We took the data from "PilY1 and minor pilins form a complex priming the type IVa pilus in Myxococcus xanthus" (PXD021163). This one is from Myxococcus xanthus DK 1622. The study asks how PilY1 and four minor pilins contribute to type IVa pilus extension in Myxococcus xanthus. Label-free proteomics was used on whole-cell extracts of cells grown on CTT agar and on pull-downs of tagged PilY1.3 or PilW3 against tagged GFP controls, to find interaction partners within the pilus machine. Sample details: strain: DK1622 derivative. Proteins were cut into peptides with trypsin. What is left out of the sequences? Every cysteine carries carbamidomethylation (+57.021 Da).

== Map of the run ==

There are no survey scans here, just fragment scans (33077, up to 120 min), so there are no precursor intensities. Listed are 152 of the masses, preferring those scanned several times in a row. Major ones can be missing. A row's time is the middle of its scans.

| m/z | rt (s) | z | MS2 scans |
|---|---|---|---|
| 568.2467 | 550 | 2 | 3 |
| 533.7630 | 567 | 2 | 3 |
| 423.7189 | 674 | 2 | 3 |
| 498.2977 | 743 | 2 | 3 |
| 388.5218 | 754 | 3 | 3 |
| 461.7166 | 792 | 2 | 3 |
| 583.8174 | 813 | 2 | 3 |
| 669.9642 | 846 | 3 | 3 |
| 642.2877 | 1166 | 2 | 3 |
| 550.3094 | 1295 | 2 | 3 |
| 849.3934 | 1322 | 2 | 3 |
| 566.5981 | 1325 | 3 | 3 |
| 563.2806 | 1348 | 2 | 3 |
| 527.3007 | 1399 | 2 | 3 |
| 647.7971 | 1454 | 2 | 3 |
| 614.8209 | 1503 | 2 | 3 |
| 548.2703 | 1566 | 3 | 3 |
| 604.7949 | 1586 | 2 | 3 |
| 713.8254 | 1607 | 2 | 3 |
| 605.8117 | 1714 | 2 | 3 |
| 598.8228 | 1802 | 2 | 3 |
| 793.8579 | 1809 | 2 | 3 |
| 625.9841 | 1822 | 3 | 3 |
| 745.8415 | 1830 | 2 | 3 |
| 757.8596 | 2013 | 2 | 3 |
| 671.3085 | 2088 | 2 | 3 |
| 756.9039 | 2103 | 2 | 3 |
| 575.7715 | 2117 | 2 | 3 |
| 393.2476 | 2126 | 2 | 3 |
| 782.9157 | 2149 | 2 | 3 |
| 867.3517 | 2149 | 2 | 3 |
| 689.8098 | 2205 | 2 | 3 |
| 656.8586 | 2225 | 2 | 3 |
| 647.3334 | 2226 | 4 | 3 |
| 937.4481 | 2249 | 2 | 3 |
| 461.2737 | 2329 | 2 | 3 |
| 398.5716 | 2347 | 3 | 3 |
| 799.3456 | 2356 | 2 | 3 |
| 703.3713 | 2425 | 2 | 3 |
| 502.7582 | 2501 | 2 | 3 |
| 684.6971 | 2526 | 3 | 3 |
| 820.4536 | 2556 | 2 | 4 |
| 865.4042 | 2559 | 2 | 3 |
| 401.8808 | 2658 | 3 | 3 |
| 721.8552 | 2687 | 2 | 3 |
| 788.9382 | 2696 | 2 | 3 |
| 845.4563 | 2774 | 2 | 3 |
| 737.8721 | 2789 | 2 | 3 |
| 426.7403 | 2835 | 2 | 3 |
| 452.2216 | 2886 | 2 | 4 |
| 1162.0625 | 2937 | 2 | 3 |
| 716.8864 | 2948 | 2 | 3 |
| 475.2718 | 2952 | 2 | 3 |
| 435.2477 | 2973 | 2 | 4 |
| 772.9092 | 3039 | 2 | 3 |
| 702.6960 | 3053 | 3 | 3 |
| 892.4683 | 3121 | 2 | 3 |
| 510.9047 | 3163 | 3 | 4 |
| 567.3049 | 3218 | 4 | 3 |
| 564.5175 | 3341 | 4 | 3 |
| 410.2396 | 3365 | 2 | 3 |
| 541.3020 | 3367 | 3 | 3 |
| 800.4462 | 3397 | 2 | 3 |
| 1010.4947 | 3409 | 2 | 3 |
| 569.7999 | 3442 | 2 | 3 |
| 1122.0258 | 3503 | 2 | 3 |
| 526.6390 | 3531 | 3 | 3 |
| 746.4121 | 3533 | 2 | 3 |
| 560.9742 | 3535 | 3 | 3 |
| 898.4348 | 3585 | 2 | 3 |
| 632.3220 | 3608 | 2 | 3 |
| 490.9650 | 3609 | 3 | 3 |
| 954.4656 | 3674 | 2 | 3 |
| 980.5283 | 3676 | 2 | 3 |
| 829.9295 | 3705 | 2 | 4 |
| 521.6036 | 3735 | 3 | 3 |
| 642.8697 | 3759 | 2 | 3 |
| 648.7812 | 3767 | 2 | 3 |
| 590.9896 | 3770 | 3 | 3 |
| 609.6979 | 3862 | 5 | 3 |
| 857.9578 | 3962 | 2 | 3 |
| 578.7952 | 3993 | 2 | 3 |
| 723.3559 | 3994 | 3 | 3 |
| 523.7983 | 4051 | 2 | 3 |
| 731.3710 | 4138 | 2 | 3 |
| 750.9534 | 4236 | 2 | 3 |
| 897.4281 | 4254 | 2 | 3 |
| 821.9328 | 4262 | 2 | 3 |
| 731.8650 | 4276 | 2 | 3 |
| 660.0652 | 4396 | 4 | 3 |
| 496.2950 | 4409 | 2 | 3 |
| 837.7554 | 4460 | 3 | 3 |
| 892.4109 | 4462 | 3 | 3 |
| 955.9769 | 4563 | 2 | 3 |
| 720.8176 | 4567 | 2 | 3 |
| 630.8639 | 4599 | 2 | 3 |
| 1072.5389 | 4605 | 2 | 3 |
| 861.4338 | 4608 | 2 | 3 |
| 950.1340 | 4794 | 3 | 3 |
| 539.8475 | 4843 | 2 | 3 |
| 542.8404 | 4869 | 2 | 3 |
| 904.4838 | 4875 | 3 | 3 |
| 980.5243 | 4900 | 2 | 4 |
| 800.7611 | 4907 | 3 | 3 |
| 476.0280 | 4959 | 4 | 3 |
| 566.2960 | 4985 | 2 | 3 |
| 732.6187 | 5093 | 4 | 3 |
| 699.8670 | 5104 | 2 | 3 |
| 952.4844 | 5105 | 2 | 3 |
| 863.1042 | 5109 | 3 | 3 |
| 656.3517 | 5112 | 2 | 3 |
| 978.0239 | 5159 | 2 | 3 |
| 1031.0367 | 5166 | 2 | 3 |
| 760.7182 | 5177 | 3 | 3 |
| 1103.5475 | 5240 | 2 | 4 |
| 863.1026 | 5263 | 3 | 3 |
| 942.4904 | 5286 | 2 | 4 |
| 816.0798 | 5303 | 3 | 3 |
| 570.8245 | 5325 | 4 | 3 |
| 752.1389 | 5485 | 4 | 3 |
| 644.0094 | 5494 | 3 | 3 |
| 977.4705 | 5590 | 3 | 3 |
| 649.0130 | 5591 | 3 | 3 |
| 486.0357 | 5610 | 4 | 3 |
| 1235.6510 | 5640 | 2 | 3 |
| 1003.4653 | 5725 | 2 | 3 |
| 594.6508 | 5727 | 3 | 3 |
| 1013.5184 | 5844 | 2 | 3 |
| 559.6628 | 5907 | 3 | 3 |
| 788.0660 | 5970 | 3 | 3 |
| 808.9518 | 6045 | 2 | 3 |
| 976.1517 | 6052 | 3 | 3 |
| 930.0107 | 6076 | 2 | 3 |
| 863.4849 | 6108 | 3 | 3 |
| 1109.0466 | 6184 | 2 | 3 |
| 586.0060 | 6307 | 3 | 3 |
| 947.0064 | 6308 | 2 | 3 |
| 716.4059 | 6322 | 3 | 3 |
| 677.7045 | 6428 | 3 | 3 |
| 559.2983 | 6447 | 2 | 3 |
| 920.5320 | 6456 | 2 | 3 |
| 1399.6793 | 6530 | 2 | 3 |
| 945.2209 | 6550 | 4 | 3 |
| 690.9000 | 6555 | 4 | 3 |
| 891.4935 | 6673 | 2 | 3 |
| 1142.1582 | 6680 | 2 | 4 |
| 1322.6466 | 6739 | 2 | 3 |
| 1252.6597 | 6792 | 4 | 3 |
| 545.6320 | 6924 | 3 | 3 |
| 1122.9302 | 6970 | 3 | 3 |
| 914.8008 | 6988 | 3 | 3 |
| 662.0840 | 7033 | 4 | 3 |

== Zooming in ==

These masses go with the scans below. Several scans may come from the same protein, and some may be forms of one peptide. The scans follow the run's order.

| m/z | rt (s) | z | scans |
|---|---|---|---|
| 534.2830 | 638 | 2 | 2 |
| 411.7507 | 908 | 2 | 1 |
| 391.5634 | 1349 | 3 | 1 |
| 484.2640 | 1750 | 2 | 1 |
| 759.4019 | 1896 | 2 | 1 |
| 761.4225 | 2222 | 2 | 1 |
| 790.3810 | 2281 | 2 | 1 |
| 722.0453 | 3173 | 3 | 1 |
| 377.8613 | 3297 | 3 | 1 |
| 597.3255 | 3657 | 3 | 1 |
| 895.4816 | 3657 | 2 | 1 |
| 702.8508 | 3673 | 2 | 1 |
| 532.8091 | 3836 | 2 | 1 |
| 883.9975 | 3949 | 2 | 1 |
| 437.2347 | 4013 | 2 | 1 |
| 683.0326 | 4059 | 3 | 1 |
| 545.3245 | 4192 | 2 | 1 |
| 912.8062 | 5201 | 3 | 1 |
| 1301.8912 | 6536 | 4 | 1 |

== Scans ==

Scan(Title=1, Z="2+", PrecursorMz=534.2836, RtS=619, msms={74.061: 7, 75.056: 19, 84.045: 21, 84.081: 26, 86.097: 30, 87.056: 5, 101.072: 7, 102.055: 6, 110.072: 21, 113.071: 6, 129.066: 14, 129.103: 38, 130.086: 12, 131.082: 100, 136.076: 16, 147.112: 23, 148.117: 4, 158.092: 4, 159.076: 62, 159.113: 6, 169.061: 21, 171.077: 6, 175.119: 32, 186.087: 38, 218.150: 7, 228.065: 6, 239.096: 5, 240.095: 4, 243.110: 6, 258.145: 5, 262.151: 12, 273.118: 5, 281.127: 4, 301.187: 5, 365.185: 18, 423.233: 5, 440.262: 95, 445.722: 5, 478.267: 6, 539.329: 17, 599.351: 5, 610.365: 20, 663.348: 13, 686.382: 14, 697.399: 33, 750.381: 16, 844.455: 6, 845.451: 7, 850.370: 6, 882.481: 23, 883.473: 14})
Fragment assignments: y1 175.119, y4 440.262, y5 539.329, y6 610.365, y7 697.399, y9 882.481, b2 186.087, b3 243.110, y4-NH3 423.233, b2-NH3 169.061, a2 158.092, internal SAV 258.145, internal GQS 273.118, imm. Q-NH3 84.045, imm. Q 101.072
Leading candidate: GQGQSAVPPAR - confident
Protein: Hydrolase, alpha/beta fold family (MXAN_7232, Q1CW78)
Likely interfering peptide: SAGTSGQLM[Oxidation]AK, 2+, precursor 533.76. Ions: y1 147.112, b2 159.076, y2 218.150, y3 365.185, y4 478.267, y6 663.348, y7 750.381

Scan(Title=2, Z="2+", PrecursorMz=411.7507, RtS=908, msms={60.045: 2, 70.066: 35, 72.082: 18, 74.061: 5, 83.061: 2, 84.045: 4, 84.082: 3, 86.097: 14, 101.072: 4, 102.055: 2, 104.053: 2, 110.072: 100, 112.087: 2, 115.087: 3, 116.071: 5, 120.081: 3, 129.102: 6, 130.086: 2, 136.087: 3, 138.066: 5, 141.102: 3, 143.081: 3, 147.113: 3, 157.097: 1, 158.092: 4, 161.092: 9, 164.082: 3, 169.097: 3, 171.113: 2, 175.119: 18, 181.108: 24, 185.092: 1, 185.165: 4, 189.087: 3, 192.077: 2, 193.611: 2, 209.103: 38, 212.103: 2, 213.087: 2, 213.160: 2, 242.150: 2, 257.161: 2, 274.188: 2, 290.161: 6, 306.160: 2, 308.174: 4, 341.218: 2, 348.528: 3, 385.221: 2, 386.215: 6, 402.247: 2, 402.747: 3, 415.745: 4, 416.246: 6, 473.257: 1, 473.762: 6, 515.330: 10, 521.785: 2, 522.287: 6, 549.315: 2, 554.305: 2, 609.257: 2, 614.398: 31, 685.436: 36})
Fragment assignments: y1 175.119, y2 274.188, y3 402.247, y4 515.330, y5 614.398, y6 685.436, b2 209.103, b3 308.174, b5 549.315, y1-NH3 158.092, y2-NH3 257.161, y3-NH3 385.221, b3-H2O 290.161, a2 181.108, precursor-H2O(2+) 402.747, internal AV 171.113, internal VL-CO 185.165, internal VL 213.160, internal LQ 242.150, internal VLQ 341.218, imm. V 72.082, imm. Q-NH3 84.045, imm. L/I 86.097, imm. Q 101.072, imm. H 110.072, imm. R-NH3 112.087
Leading candidate: HAVLQVR - confident
Protein: FHA domain protein (MXAN_3201, Q1D7H1)

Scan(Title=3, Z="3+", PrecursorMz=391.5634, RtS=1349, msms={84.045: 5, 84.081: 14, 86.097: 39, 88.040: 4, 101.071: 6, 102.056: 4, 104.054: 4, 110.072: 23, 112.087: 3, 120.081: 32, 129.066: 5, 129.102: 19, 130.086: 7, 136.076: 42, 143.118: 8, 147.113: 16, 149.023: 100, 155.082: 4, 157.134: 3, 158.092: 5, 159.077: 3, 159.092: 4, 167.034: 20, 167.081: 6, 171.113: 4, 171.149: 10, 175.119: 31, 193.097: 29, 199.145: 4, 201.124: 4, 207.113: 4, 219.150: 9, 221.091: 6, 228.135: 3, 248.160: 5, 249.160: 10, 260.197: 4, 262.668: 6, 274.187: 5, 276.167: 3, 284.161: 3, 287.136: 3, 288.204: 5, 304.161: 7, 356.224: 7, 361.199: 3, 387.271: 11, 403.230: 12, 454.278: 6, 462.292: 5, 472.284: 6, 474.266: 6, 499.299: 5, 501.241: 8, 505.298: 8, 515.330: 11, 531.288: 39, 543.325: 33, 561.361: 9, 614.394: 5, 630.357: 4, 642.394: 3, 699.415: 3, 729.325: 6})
Fragment assignments: y1 175.119, y2 304.161, y3 403.230, y4 474.266, y5 531.288, y6 630.357, b4 472.284, b5 543.325, b6 642.394, b7 699.415, y1-NH3 158.092, y2-NH3 287.136, b4-H2O 454.278, b4-NH3(2+) 228.135, a5 515.330, a6 614.394, imm. E-H2O 84.045, imm. L/I 86.097, imm. E 102.056, imm. R-NH3 112.087
Leading candidate: RLTTAVGAVER - confident
Protein: histidine kinase (MXAN_3879, Q1D5L4)

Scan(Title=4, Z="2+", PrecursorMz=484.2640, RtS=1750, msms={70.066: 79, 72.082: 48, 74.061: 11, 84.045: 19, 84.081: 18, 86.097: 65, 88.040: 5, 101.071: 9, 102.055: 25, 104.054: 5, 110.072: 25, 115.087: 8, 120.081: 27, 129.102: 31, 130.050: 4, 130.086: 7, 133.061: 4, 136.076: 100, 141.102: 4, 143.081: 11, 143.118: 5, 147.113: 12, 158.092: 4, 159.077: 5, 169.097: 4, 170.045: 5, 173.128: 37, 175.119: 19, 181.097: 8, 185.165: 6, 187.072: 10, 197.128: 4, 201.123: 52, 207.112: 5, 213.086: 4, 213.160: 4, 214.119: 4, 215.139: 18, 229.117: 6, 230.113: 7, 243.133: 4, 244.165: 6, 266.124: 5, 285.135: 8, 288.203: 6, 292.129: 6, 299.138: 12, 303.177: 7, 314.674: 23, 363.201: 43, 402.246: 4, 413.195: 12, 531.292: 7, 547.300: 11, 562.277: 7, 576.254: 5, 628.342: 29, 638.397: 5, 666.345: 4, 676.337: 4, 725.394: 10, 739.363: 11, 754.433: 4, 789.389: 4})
Fragment assignments: y1 175.119, y2 288.203, y5 531.292, y6 628.342, y6(2+) 314.674, y7 725.394, y7(2+) 363.201, b2 243.133, y1-NH3 158.092, a1 102.055, a2 215.139, imm. P 70.066, imm. E-H2O 84.045, imm. L/I 86.097
Leading candidate: ELPPGGELR - confident
Protein: FHA domain protein (MXAN_3201, Q1D7H1)

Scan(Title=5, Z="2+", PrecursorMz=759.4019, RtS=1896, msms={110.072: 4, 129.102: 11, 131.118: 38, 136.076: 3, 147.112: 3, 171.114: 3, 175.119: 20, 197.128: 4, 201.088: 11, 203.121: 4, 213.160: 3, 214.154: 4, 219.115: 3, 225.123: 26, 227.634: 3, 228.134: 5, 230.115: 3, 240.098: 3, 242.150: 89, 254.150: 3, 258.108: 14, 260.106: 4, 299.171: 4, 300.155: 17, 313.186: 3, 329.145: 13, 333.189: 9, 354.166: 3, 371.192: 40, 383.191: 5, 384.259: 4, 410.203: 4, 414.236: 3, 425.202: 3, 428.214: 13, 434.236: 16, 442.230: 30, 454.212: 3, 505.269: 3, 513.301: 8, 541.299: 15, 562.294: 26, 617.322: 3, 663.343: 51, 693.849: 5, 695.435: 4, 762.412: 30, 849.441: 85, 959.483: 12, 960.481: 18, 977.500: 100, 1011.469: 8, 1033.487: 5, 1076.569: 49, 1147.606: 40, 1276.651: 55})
Fragment assignments: y1 175.119, y3 333.189, y4 434.236, y5 505.269, y6 562.294, y7 663.343, y8 762.412, y9 849.441, y10 977.500, y11 1076.569, y12 1147.606, y13 1276.651, b2 242.150, b3 371.192, b4 442.230, b5 541.299, y10-H2O 959.483, y10-NH3 960.481, y14-H2O(2+) 693.849, b2-NH3 225.123, b3-NH3 354.166, b4-NH3 425.202, a2 214.154, a4 414.236, a5 513.301, internal AV 171.114, internal EA 201.088, internal VQ 228.134, internal TGA 230.115, internal QE-H2O 240.098, internal QE 258.108, internal AVQ 299.171, internal EAV 300.155, internal QEA 329.145, internal QEAV 428.214
Leading candidate: LQEAVQSVTGATGTR - confident
Protein: histidine kinase (MXAN_3879, Q1D5L4)

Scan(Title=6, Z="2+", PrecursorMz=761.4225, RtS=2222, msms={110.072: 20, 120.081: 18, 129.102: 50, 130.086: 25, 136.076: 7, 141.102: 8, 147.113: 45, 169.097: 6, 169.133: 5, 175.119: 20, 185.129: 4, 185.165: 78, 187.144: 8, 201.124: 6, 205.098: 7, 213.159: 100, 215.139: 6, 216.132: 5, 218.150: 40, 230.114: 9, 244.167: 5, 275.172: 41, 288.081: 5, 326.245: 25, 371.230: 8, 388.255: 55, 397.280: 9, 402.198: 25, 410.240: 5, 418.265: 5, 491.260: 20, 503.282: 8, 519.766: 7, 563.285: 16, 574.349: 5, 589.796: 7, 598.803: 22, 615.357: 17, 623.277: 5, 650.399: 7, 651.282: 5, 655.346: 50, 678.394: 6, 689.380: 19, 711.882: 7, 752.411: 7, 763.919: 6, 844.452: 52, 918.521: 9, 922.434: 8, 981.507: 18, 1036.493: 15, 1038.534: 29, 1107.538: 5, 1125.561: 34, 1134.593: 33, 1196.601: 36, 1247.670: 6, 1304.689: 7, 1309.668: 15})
Fragment assignments: y1 147.113, y2 218.150, y3 275.172, y4 388.255, y5 503.282, y9 844.452, y10 981.507, y10(2+) 491.260, y11 1038.534, y11(2+) 519.766, y12 1125.561, y12(2+) 563.285, y13 1196.601, y13(2+) 598.803, y14 1309.668, y14(2+) 655.346, y15(2+) 711.882, b2 213.159, b3 326.245, b4 397.280, b7 678.394, b12 1134.593, b13 1247.670, b14 1304.689, y1-H2O 129.102, y1-NH3 130.086, y2-NH3 201.124, y4-NH3 371.230, y13-H2O(2+) 589.796, a2 185.165, a7 650.399, precursor-H2O(2+) 752.411, internal IA 185.129, imm. H 110.072
Leading candidate: VIIASGHGANVDIGAK - confident
Protein: histidine kinase (MXAN_3879, Q1D5L4)

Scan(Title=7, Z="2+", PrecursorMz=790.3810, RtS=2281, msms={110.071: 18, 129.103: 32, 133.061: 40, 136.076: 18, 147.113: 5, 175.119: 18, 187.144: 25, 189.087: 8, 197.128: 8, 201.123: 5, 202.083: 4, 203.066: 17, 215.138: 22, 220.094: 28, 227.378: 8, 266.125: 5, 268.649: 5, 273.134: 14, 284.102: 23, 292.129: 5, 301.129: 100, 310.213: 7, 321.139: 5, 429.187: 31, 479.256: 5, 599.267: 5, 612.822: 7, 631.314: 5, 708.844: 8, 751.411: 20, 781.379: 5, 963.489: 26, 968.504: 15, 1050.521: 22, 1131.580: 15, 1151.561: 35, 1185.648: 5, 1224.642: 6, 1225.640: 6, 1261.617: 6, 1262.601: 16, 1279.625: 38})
Fragment assignments: y1 175.119, y6 751.411, y8 963.489, y9 1050.521, y10 1151.561, y11 1279.625, y12(2+) 708.844, b2 301.129, b3 429.187, y11-H2O 1261.617, y11-NH3 1262.601, y11-H2O(2+) 631.314, a2 273.134, precursor-H2O(2+) 781.379, internal TS 189.087, internal SI 201.123, internal DS 203.066, internal HQ 266.125, imm. H 110.071, imm. Y 136.076
Leading candidate: YHQTSPDSIFTQR - confident
Protein: N-acetyltransferase family protein (MXAN_1194, Q1DD20)

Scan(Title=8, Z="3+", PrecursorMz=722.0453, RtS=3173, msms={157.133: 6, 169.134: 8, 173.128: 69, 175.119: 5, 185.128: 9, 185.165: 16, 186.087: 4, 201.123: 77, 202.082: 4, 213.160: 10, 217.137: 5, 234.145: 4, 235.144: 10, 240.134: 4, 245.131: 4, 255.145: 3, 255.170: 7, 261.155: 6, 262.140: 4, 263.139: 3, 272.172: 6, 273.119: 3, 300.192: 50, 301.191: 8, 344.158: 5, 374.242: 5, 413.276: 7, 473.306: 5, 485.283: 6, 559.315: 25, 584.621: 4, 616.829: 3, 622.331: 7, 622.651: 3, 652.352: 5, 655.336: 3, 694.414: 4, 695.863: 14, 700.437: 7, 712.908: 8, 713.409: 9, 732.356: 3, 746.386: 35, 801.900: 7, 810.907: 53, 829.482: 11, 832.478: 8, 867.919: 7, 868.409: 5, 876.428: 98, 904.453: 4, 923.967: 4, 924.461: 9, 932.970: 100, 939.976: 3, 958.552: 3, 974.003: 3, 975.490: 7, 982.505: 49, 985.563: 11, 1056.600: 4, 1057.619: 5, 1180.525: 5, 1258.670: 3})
Fragment assignments: y1 175.119, y2 272.172, y4 485.283, y7 832.478, y9(2+) 559.315, y10(2+) 616.829, y11(2+) 652.352, y12(2+) 695.863, y13(2+) 746.386, y14(2+) 810.907, y15(2+) 876.428, y16(2+) 932.970, y17(2+) 982.505, y17(3+) 655.336, b2 201.123, b3 300.192, b4 413.276, y2-NH3 255.145, y14-H2O(2+) 801.900, y15-NH3(2+) 867.919, y16-H2O(2+) 923.967, y16-NH3(2+) 924.461, a2 173.128, internal LV-CO 185.165, internal LV 213.160, internal LM-CO 217.137, internal LM 245.131
Leading candidate: SLVLMETSADREPLHNVPR - confident
Protein: Hydrolase, alpha/beta fold family (MXAN_7232, Q1CW78)

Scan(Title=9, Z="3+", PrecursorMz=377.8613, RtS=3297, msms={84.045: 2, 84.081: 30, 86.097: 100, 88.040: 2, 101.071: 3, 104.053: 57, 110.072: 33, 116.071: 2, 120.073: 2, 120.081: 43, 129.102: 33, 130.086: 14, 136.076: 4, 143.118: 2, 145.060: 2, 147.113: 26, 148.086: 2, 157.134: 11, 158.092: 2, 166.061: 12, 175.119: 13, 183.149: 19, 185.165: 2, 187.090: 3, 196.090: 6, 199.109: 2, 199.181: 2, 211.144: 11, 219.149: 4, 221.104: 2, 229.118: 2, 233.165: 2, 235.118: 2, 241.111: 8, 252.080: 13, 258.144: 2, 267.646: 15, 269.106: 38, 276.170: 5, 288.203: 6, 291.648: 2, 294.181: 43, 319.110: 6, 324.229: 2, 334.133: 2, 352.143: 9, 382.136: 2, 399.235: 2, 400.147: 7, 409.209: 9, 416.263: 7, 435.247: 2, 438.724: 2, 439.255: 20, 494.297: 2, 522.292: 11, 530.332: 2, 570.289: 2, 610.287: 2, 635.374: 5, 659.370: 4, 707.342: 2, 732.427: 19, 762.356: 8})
Fragment assignments: y1 147.113, y2 294.181, y3 409.209, y4 522.292, y5 635.374, y6 732.427, y7(2+) 435.247, b3 400.147, b5 610.287, y1-H2O 129.102, y1-NH3 130.086, y2-H2O 276.170, b3-H2O 382.136, internal PI-CO 183.149, internal PI 211.144, internal ID 229.118, internal HP 235.118, internal MH-CO 241.111, internal MH 269.106, internal PII 324.229, internal PIID 439.255, imm. K-NH3 84.081, imm. L/I 86.097, imm. D 88.040, imm. M 104.053, imm. H 110.072, imm. F 120.081
Leading candidate: MMHPIIDFK - confident
Protein: histidine kinase (MXAN_3879, Q1D5L4)

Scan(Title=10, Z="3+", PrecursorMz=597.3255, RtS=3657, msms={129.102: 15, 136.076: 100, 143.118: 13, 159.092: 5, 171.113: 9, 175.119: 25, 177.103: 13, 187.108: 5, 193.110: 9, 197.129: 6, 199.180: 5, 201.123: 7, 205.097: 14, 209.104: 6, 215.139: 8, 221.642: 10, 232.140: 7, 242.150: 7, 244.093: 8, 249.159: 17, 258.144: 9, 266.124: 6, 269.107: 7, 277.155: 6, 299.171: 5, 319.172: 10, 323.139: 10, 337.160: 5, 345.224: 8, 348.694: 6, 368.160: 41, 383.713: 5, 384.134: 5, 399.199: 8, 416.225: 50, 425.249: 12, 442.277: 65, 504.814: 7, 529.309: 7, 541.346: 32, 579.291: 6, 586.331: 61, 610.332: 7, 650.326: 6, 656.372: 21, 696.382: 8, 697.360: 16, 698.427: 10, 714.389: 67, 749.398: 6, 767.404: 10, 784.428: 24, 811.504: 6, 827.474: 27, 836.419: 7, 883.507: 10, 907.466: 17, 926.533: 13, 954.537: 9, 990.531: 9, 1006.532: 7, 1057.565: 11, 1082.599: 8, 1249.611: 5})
Fragment assignments: y1 175.119, y3 345.224, y4 442.277, y4(2+) 221.642, y5 541.346, y6 656.372, y7 784.428, y8 883.507, y9 954.537, y10 1082.599, y11(2+) 610.332, b3 258.144, b8 836.419, b9 907.466, b10 1006.532, b12 1249.611, y4-NH3 425.249, y7-NH3 767.404, y7-H2O(2+) 383.713, internal QAV 299.171, internal AHQ 337.160
Leading candidate: SGIELAHQAVQDVPGLR - confident
Protein: histidine kinase (MXAN_3879, Q1D5L4)

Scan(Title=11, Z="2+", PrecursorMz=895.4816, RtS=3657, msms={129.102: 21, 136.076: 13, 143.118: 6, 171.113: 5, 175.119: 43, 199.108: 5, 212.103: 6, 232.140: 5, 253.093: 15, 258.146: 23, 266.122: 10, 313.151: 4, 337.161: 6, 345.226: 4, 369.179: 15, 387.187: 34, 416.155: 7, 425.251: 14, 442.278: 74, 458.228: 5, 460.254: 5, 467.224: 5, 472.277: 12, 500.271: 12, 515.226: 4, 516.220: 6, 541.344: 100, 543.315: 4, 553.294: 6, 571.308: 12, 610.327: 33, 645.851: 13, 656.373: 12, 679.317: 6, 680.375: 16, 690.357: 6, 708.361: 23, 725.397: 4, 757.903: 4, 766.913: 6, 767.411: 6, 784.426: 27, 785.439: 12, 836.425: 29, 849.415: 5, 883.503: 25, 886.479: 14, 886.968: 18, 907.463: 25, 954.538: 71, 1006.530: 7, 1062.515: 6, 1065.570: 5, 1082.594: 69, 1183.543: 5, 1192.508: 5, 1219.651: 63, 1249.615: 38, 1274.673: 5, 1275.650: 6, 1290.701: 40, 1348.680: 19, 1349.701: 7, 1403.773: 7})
Same neutral mass as scan 10, at another charge and at about the same time. Shared peaks include scan 10's y4, y5, y6, y7, y8, y9, y10 and y11(2+).
Fragment assignments: y1 175.119, y3 345.226, y4 442.278, y5 541.344, y6 656.373, y7 784.426, y8 883.503, y9 954.538, y10 1082.594, y11 1219.651, y11(2+) 610.327, y12 1290.701, y12(2+) 645.851, y13 1403.773, y14(2+) 766.913, b3 258.146, b4 387.187, b5 500.271, b6 571.308, b7 708.361, b8 836.425, b9 907.463, b10 1006.530, b12 1249.615, b13 1348.680, y4-NH3 425.251, y7-NH3 767.411, y10-NH3 1065.570, y14-H2O(2+) 757.903, b4-H2O 369.179, b6-H2O 553.294, b7-H2O 690.357, a5 472.277, a6 543.315, a7 680.375, precursor-H2O(2+) 886.479, precursor-NH3(2+) 886.968, internal GI-CO 143.118, internal GI 171.113, internal HQ 266.122, internal AHQ 337.161
Leading candidate: SGIELAHQAVQDVPGLR - confident
Protein: histidine kinase (MXAN_3879, Q1D5L4)

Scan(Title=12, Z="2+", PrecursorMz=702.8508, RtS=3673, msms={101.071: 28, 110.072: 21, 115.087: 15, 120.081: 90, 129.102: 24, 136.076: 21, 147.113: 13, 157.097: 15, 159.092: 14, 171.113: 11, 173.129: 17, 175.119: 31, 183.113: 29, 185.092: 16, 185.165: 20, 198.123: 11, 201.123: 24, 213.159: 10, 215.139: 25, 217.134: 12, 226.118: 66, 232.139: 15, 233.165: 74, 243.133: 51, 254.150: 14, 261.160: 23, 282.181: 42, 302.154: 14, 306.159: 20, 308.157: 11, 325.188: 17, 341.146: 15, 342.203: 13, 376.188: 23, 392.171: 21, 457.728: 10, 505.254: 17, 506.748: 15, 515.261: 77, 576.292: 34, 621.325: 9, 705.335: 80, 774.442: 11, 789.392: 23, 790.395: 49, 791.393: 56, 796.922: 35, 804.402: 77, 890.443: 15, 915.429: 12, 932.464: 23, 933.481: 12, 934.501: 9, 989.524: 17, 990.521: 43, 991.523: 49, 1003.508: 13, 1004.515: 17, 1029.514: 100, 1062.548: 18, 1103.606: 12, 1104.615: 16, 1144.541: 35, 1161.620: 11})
Fragment assignments: y1 175.119, y2 232.139, y3 392.171, y4 505.254, y5 576.292, y6 705.335, y7 804.402, y8 932.464, y9 1029.514, y9(2+) 515.261, y10 1144.541, b2 261.160, b3 376.188, y8-NH3 915.429, y8-H2O(2+) 457.728, y9-NH3(2+) 506.748, a2 233.165, internal PQ-CO 198.123, internal PQ 226.118, internal PQV 325.188, internal DPQ 341.146, imm. Q 101.071, imm. F 120.081
Leading candidate: LFDPQVEALCGR - confident
Protein: Hydrolase, alpha/beta fold family (MXAN_7232, Q1CW78)

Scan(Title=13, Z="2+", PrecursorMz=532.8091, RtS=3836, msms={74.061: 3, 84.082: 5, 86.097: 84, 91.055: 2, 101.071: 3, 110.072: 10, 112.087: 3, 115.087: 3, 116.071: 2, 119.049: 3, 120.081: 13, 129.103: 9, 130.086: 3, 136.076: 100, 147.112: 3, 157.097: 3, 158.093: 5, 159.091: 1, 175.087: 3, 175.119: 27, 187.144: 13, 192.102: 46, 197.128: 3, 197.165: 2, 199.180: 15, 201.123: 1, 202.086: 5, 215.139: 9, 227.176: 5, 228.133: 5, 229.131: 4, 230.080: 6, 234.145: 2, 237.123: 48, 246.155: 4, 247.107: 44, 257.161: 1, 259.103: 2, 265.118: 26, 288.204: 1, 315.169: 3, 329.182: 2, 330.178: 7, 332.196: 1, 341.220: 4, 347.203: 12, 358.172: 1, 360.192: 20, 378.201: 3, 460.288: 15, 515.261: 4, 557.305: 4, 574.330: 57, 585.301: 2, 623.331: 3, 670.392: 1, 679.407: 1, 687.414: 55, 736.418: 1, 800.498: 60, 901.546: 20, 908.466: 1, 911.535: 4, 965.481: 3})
Fragment assignments: y1 175.119, y2 246.155, y3 347.203, y4 460.288, y5 574.330, y6 687.414, y7 800.498, y8 901.546, b2 265.118, b3 378.201, y1-NH3 158.093, y2-NH3 229.131, y3-NH3 330.178, y5-NH3 557.305, y6-NH3 670.392, b2-H2O 247.107, b3-H2O 360.192, a2 237.123, internal TL-CO 187.144, internal TL-H2O 197.128, internal LL-CO 199.180, internal TL 215.139, internal LL 227.176, internal LN 228.133, internal NLT 329.182, internal LLN 341.220, imm. T 74.061, imm. L/I 86.097, imm. R-NH3 112.087, imm. Y 136.076
Leading candidate: YTLLNLTAR - confident
Protein: Hydrolase, alpha/beta fold family (MXAN_7232, Q1CW78)
Likely interfering peptide: VGGDLGFFPR, 2+, precursor 532.78. Ions: b2 157.097, y5 623.331, y6 736.418, y8 908.466, y9 965.481

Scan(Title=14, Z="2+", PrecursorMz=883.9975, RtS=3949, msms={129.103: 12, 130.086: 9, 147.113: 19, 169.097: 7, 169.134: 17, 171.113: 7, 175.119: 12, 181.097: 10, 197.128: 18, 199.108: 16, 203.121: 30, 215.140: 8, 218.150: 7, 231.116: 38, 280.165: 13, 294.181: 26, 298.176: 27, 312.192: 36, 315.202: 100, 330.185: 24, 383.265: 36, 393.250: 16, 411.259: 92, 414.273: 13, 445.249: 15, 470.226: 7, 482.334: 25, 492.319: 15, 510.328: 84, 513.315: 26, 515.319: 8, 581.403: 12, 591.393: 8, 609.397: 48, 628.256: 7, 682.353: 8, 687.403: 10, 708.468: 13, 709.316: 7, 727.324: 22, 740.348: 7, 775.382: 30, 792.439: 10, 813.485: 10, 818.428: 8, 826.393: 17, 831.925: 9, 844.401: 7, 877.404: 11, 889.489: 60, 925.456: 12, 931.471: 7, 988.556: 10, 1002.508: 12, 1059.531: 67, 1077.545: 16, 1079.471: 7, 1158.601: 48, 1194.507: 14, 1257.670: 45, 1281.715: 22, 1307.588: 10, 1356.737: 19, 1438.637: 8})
Fragment assignments: y1 147.113, y2 218.150, y3 315.202, y4 414.273, y5 515.319, y7 687.403, y9 931.471, y10 1002.508, y11 1059.531, y12 1158.601, y13 1257.670, y14 1356.737, b2 197.128, b3 298.176, b4 411.259, b5 510.328, b6 609.397, b7 708.468, y1-H2O 129.103, y1-NH3 130.086, b3-H2O 280.165, b4-H2O 393.250, b5-H2O 492.319, a2 169.134, a4 383.265, a5 482.334, a6 581.403, internal PA 169.097, internal PT-CO 171.113, internal PT-H2O 181.097, internal PT 199.108, internal TL 215.140, internal PTL-H2O 294.181, internal PTL 312.192
Leading candidate: VPTLVVVGAEDTATVPAK - confident
Protein: Hydrolase, alpha/beta fold family (MXAN_7232, Q1CW78)

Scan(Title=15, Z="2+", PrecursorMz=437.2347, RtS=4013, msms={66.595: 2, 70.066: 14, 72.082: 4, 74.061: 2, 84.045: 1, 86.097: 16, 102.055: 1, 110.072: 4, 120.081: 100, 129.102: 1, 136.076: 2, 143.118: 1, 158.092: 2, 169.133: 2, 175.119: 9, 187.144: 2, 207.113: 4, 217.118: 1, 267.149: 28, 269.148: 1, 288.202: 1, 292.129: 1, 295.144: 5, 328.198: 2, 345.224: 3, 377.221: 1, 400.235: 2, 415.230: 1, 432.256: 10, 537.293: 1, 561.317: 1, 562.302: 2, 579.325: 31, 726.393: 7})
Fragment assignments: y1 175.119, y2 288.202, y3 345.224, y4 432.256, y5 579.325, y6 726.393, b2 295.144, y1-NH3 158.092, y3-NH3 328.198, y4-NH3 415.230, y5-H2O 561.317, y5-NH3 562.302, a2 267.149, internal FSG 292.129, imm. L/I 86.097, imm. F 120.081
Leading candidate: FFFSGIR - confident
Protein: FHA domain protein (MXAN_3201, Q1D7H1)

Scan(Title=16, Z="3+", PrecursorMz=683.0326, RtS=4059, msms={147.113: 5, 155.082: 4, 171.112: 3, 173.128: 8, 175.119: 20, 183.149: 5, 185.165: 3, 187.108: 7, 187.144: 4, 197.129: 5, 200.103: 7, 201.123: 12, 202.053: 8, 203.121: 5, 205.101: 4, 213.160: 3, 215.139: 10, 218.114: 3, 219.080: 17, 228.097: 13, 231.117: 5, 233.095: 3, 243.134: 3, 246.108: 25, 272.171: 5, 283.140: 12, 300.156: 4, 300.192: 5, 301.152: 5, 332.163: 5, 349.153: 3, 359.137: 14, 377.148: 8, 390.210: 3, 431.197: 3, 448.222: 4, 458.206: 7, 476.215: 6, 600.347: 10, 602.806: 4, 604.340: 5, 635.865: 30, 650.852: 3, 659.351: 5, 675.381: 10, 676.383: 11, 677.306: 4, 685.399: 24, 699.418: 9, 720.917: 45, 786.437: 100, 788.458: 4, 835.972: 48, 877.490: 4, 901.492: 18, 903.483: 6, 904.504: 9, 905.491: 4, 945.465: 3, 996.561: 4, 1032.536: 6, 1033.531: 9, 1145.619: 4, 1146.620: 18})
Fragment assignments: y1 175.119, y6 699.418, y11(2+) 600.347, y12(2+) 635.865, y13(2+) 685.399, y14(2+) 720.917, y15(2+) 786.437, y16(2+) 835.972, y17(2+) 901.492, b3 246.108, b4 377.148, b5 476.215, y9-NH3 996.561, b3-H2O 228.097, b4-H2O 359.137, b5-H2O 458.206, a3 218.114, a4 349.153, a5 448.222, internal AV 171.112, internal SI-CO 173.128, internal SV 187.108, internal SI 201.123, internal MV-CO 203.121, internal TM-CO 205.101, internal MV 231.117, internal TM 233.095, internal VSI 300.192
Leading candidate: SGTMVMAVASVASRPQVSIR - fairly confident
Protein: FHA domain protein (MXAN_3201, Q1D7H1)
Likely interfering peptide: AM[Oxidation]LEDIATLTGGR, 2+, precursor 682.35. Ions: b2 219.080, b3 332.163, y4 390.210, y6 604.340, y7 675.381, y8 788.458, y9 903.483, y10 1032.536, y11 1145.619

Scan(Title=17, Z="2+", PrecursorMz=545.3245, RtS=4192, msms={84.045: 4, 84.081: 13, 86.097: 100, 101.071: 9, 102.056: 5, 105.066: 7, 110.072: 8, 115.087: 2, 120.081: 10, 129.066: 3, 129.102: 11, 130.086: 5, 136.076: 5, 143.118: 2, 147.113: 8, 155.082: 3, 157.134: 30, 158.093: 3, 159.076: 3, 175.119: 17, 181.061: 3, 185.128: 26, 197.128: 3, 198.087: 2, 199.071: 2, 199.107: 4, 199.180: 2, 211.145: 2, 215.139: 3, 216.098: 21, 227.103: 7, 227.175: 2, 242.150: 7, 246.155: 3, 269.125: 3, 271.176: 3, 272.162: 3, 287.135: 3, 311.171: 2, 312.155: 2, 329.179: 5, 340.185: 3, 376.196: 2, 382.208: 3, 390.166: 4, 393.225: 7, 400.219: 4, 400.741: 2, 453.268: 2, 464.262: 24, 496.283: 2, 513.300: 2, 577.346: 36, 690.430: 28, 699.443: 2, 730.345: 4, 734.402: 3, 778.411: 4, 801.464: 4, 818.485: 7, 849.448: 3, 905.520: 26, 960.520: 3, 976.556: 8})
Fragment assignments: y1 175.119, y2 246.155, y3 393.225, y4 464.262, y5 577.346, y6 690.430, y7 818.485, y8 905.520, y8(2+) 453.268, y9 976.556, b2 185.128, b3 272.162, b4 400.219, b5 513.300, y1-NH3 158.093, y3-NH3 376.196, y7-NH3 801.464, b4-H2O 382.208, a2 157.134, internal AS 159.076, internal SQ-H2O 198.087, internal LL-CO 199.180, internal SQ 216.098, internal LL 227.175, internal QL 242.150, internal ASQ-H2O 269.125, internal ASQ 287.135, internal SQL-H2O 311.171, internal SQL 329.179, imm. Q-NH3 84.045, imm. L/I 86.097, imm. Q 101.071, imm. F 120.081
Leading candidate: LASQLLAFAR - confident
Protein: histidine kinase (MXAN_3879, Q1D5L4)

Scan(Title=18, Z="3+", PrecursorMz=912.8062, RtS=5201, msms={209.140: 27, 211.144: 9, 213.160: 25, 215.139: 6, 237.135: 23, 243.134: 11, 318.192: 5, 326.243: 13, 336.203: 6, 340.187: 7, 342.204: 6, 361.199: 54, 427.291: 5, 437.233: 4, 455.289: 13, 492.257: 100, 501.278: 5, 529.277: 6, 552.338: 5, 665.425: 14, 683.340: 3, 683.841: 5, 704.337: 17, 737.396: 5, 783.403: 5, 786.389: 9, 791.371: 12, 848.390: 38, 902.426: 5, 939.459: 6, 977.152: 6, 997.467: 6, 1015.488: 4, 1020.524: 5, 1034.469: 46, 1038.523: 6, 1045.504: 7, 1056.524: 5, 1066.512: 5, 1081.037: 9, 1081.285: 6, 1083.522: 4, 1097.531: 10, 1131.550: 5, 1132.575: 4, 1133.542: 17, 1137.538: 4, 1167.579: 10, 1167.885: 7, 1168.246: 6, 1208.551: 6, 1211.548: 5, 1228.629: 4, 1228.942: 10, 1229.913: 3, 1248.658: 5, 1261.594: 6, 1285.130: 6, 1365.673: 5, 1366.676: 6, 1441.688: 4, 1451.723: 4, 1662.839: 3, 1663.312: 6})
Fragment assignments: y4 492.257, y6 704.337, y7 791.371, y8 848.390, y9 1034.469, y10 1133.542, y11 1261.594, b2 213.160, b3 326.243, b4 455.289, b5 552.338, b6 665.425, a4 427.291, internal PI 211.144, internal LE-CO 215.139, internal LE 243.134, internal LEP 340.187, internal VLE 342.204
Leading candidate: LVLEPIPTAATGPGGTQVWGSPDPGYR - fairly confident
Protein: FHA domain protein (MXAN_3201, Q1D7H1)

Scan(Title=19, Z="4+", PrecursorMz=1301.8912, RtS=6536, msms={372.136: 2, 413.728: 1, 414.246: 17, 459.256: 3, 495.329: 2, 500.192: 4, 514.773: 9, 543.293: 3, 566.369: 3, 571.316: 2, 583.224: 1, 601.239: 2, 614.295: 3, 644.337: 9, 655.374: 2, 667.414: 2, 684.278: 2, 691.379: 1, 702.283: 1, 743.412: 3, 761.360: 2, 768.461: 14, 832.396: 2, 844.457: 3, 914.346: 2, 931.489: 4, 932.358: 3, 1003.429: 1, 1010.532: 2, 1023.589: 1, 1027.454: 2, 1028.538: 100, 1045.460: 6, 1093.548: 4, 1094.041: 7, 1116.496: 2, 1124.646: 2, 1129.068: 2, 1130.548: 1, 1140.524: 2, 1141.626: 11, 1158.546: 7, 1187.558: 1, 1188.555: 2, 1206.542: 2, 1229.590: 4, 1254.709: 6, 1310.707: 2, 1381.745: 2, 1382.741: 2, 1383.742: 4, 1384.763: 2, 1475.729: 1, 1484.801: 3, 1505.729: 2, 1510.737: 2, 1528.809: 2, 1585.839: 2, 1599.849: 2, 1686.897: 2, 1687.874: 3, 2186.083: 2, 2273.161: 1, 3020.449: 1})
Fragment assignments: none made
Leading candidate: no reliable match

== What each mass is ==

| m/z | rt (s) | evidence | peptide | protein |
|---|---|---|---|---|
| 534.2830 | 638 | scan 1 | GQGQSAVPPAR | Hydrolase, alpha/beta fold family (Q1CW78) |
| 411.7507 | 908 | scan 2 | HAVLQVR | FHA domain protein (Q1D7H1) |
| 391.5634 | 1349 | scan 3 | RLTTAVGAVER | histidine kinase (Q1D5L4) |
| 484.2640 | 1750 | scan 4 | ELPPGGELR | FHA domain protein (Q1D7H1) |
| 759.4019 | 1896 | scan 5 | LQEAVQSVTGATGTR | histidine kinase (Q1D5L4) |
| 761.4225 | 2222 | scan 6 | VIIASGHGANVDIGAK | histidine kinase (Q1D5L4) |
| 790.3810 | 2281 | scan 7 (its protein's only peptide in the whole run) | YHQTSPDSIFTQR | N-acetyltransferase family protein (Q1DD20) (rests on one peptide) |
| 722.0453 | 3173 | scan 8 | SLVLMETSADREPLHNVPR | Hydrolase, alpha/beta fold family (Q1CW78) |
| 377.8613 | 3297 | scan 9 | MMHPIIDFK | histidine kinase (Q1D5L4) |
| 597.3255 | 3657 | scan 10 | SGIELAHQAVQDVPGLR | histidine kinase (Q1D5L4) |
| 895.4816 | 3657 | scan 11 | SGIELAHQAVQDVPGLR | histidine kinase (Q1D5L4) |
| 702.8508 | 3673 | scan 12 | LFDPQVEALCGR | Hydrolase, alpha/beta fold family (Q1CW78) |
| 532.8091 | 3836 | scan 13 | YTLLNLTAR | Hydrolase, alpha/beta fold family (Q1CW78) |
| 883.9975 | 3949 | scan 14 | VPTLVVVGAEDTATVPAK | Hydrolase, alpha/beta fold family (Q1CW78) |
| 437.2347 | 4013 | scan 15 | FFFSGIR | FHA domain protein (Q1D7H1) |
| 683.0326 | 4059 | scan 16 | SGTMVMAVASVASRPQVSIR | FHA domain protein (Q1D7H1) |
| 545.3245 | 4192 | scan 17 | LASQLLAFAR | histidine kinase (Q1D5L4) |
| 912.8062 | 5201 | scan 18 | LVLEPIPTAATGPGGTQVWGSPDPGYR | FHA domain protein (Q1D7H1) |
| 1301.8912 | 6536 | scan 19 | unlabelled | - |

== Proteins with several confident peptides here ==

- Scans 1, 8, 12, 13 and 14: 5 peptides of Hydrolase, alpha/beta fold family (MXAN_7232, Q1CW78). These scans cover residues 35-46, 56-66, 114-141 and 207-224 of its 275 residues.
- Scans 2, 4, 15, 16 and 18: 5 peptides of FHA domain protein (MXAN_3201, Q1D7H1). These scans cover residues 30-49, 91-97, 118-126, 132-158 and 202-208 of its 255 residues.
- Scans 3, 5, 6, 9, 10, 11 and 17: 6 peptides of histidine kinase (MXAN_3879, Q1D5L4). These scans cover residues 1-9, 138-152, 387-397, 401-410 and 803-835 of its 862 residues.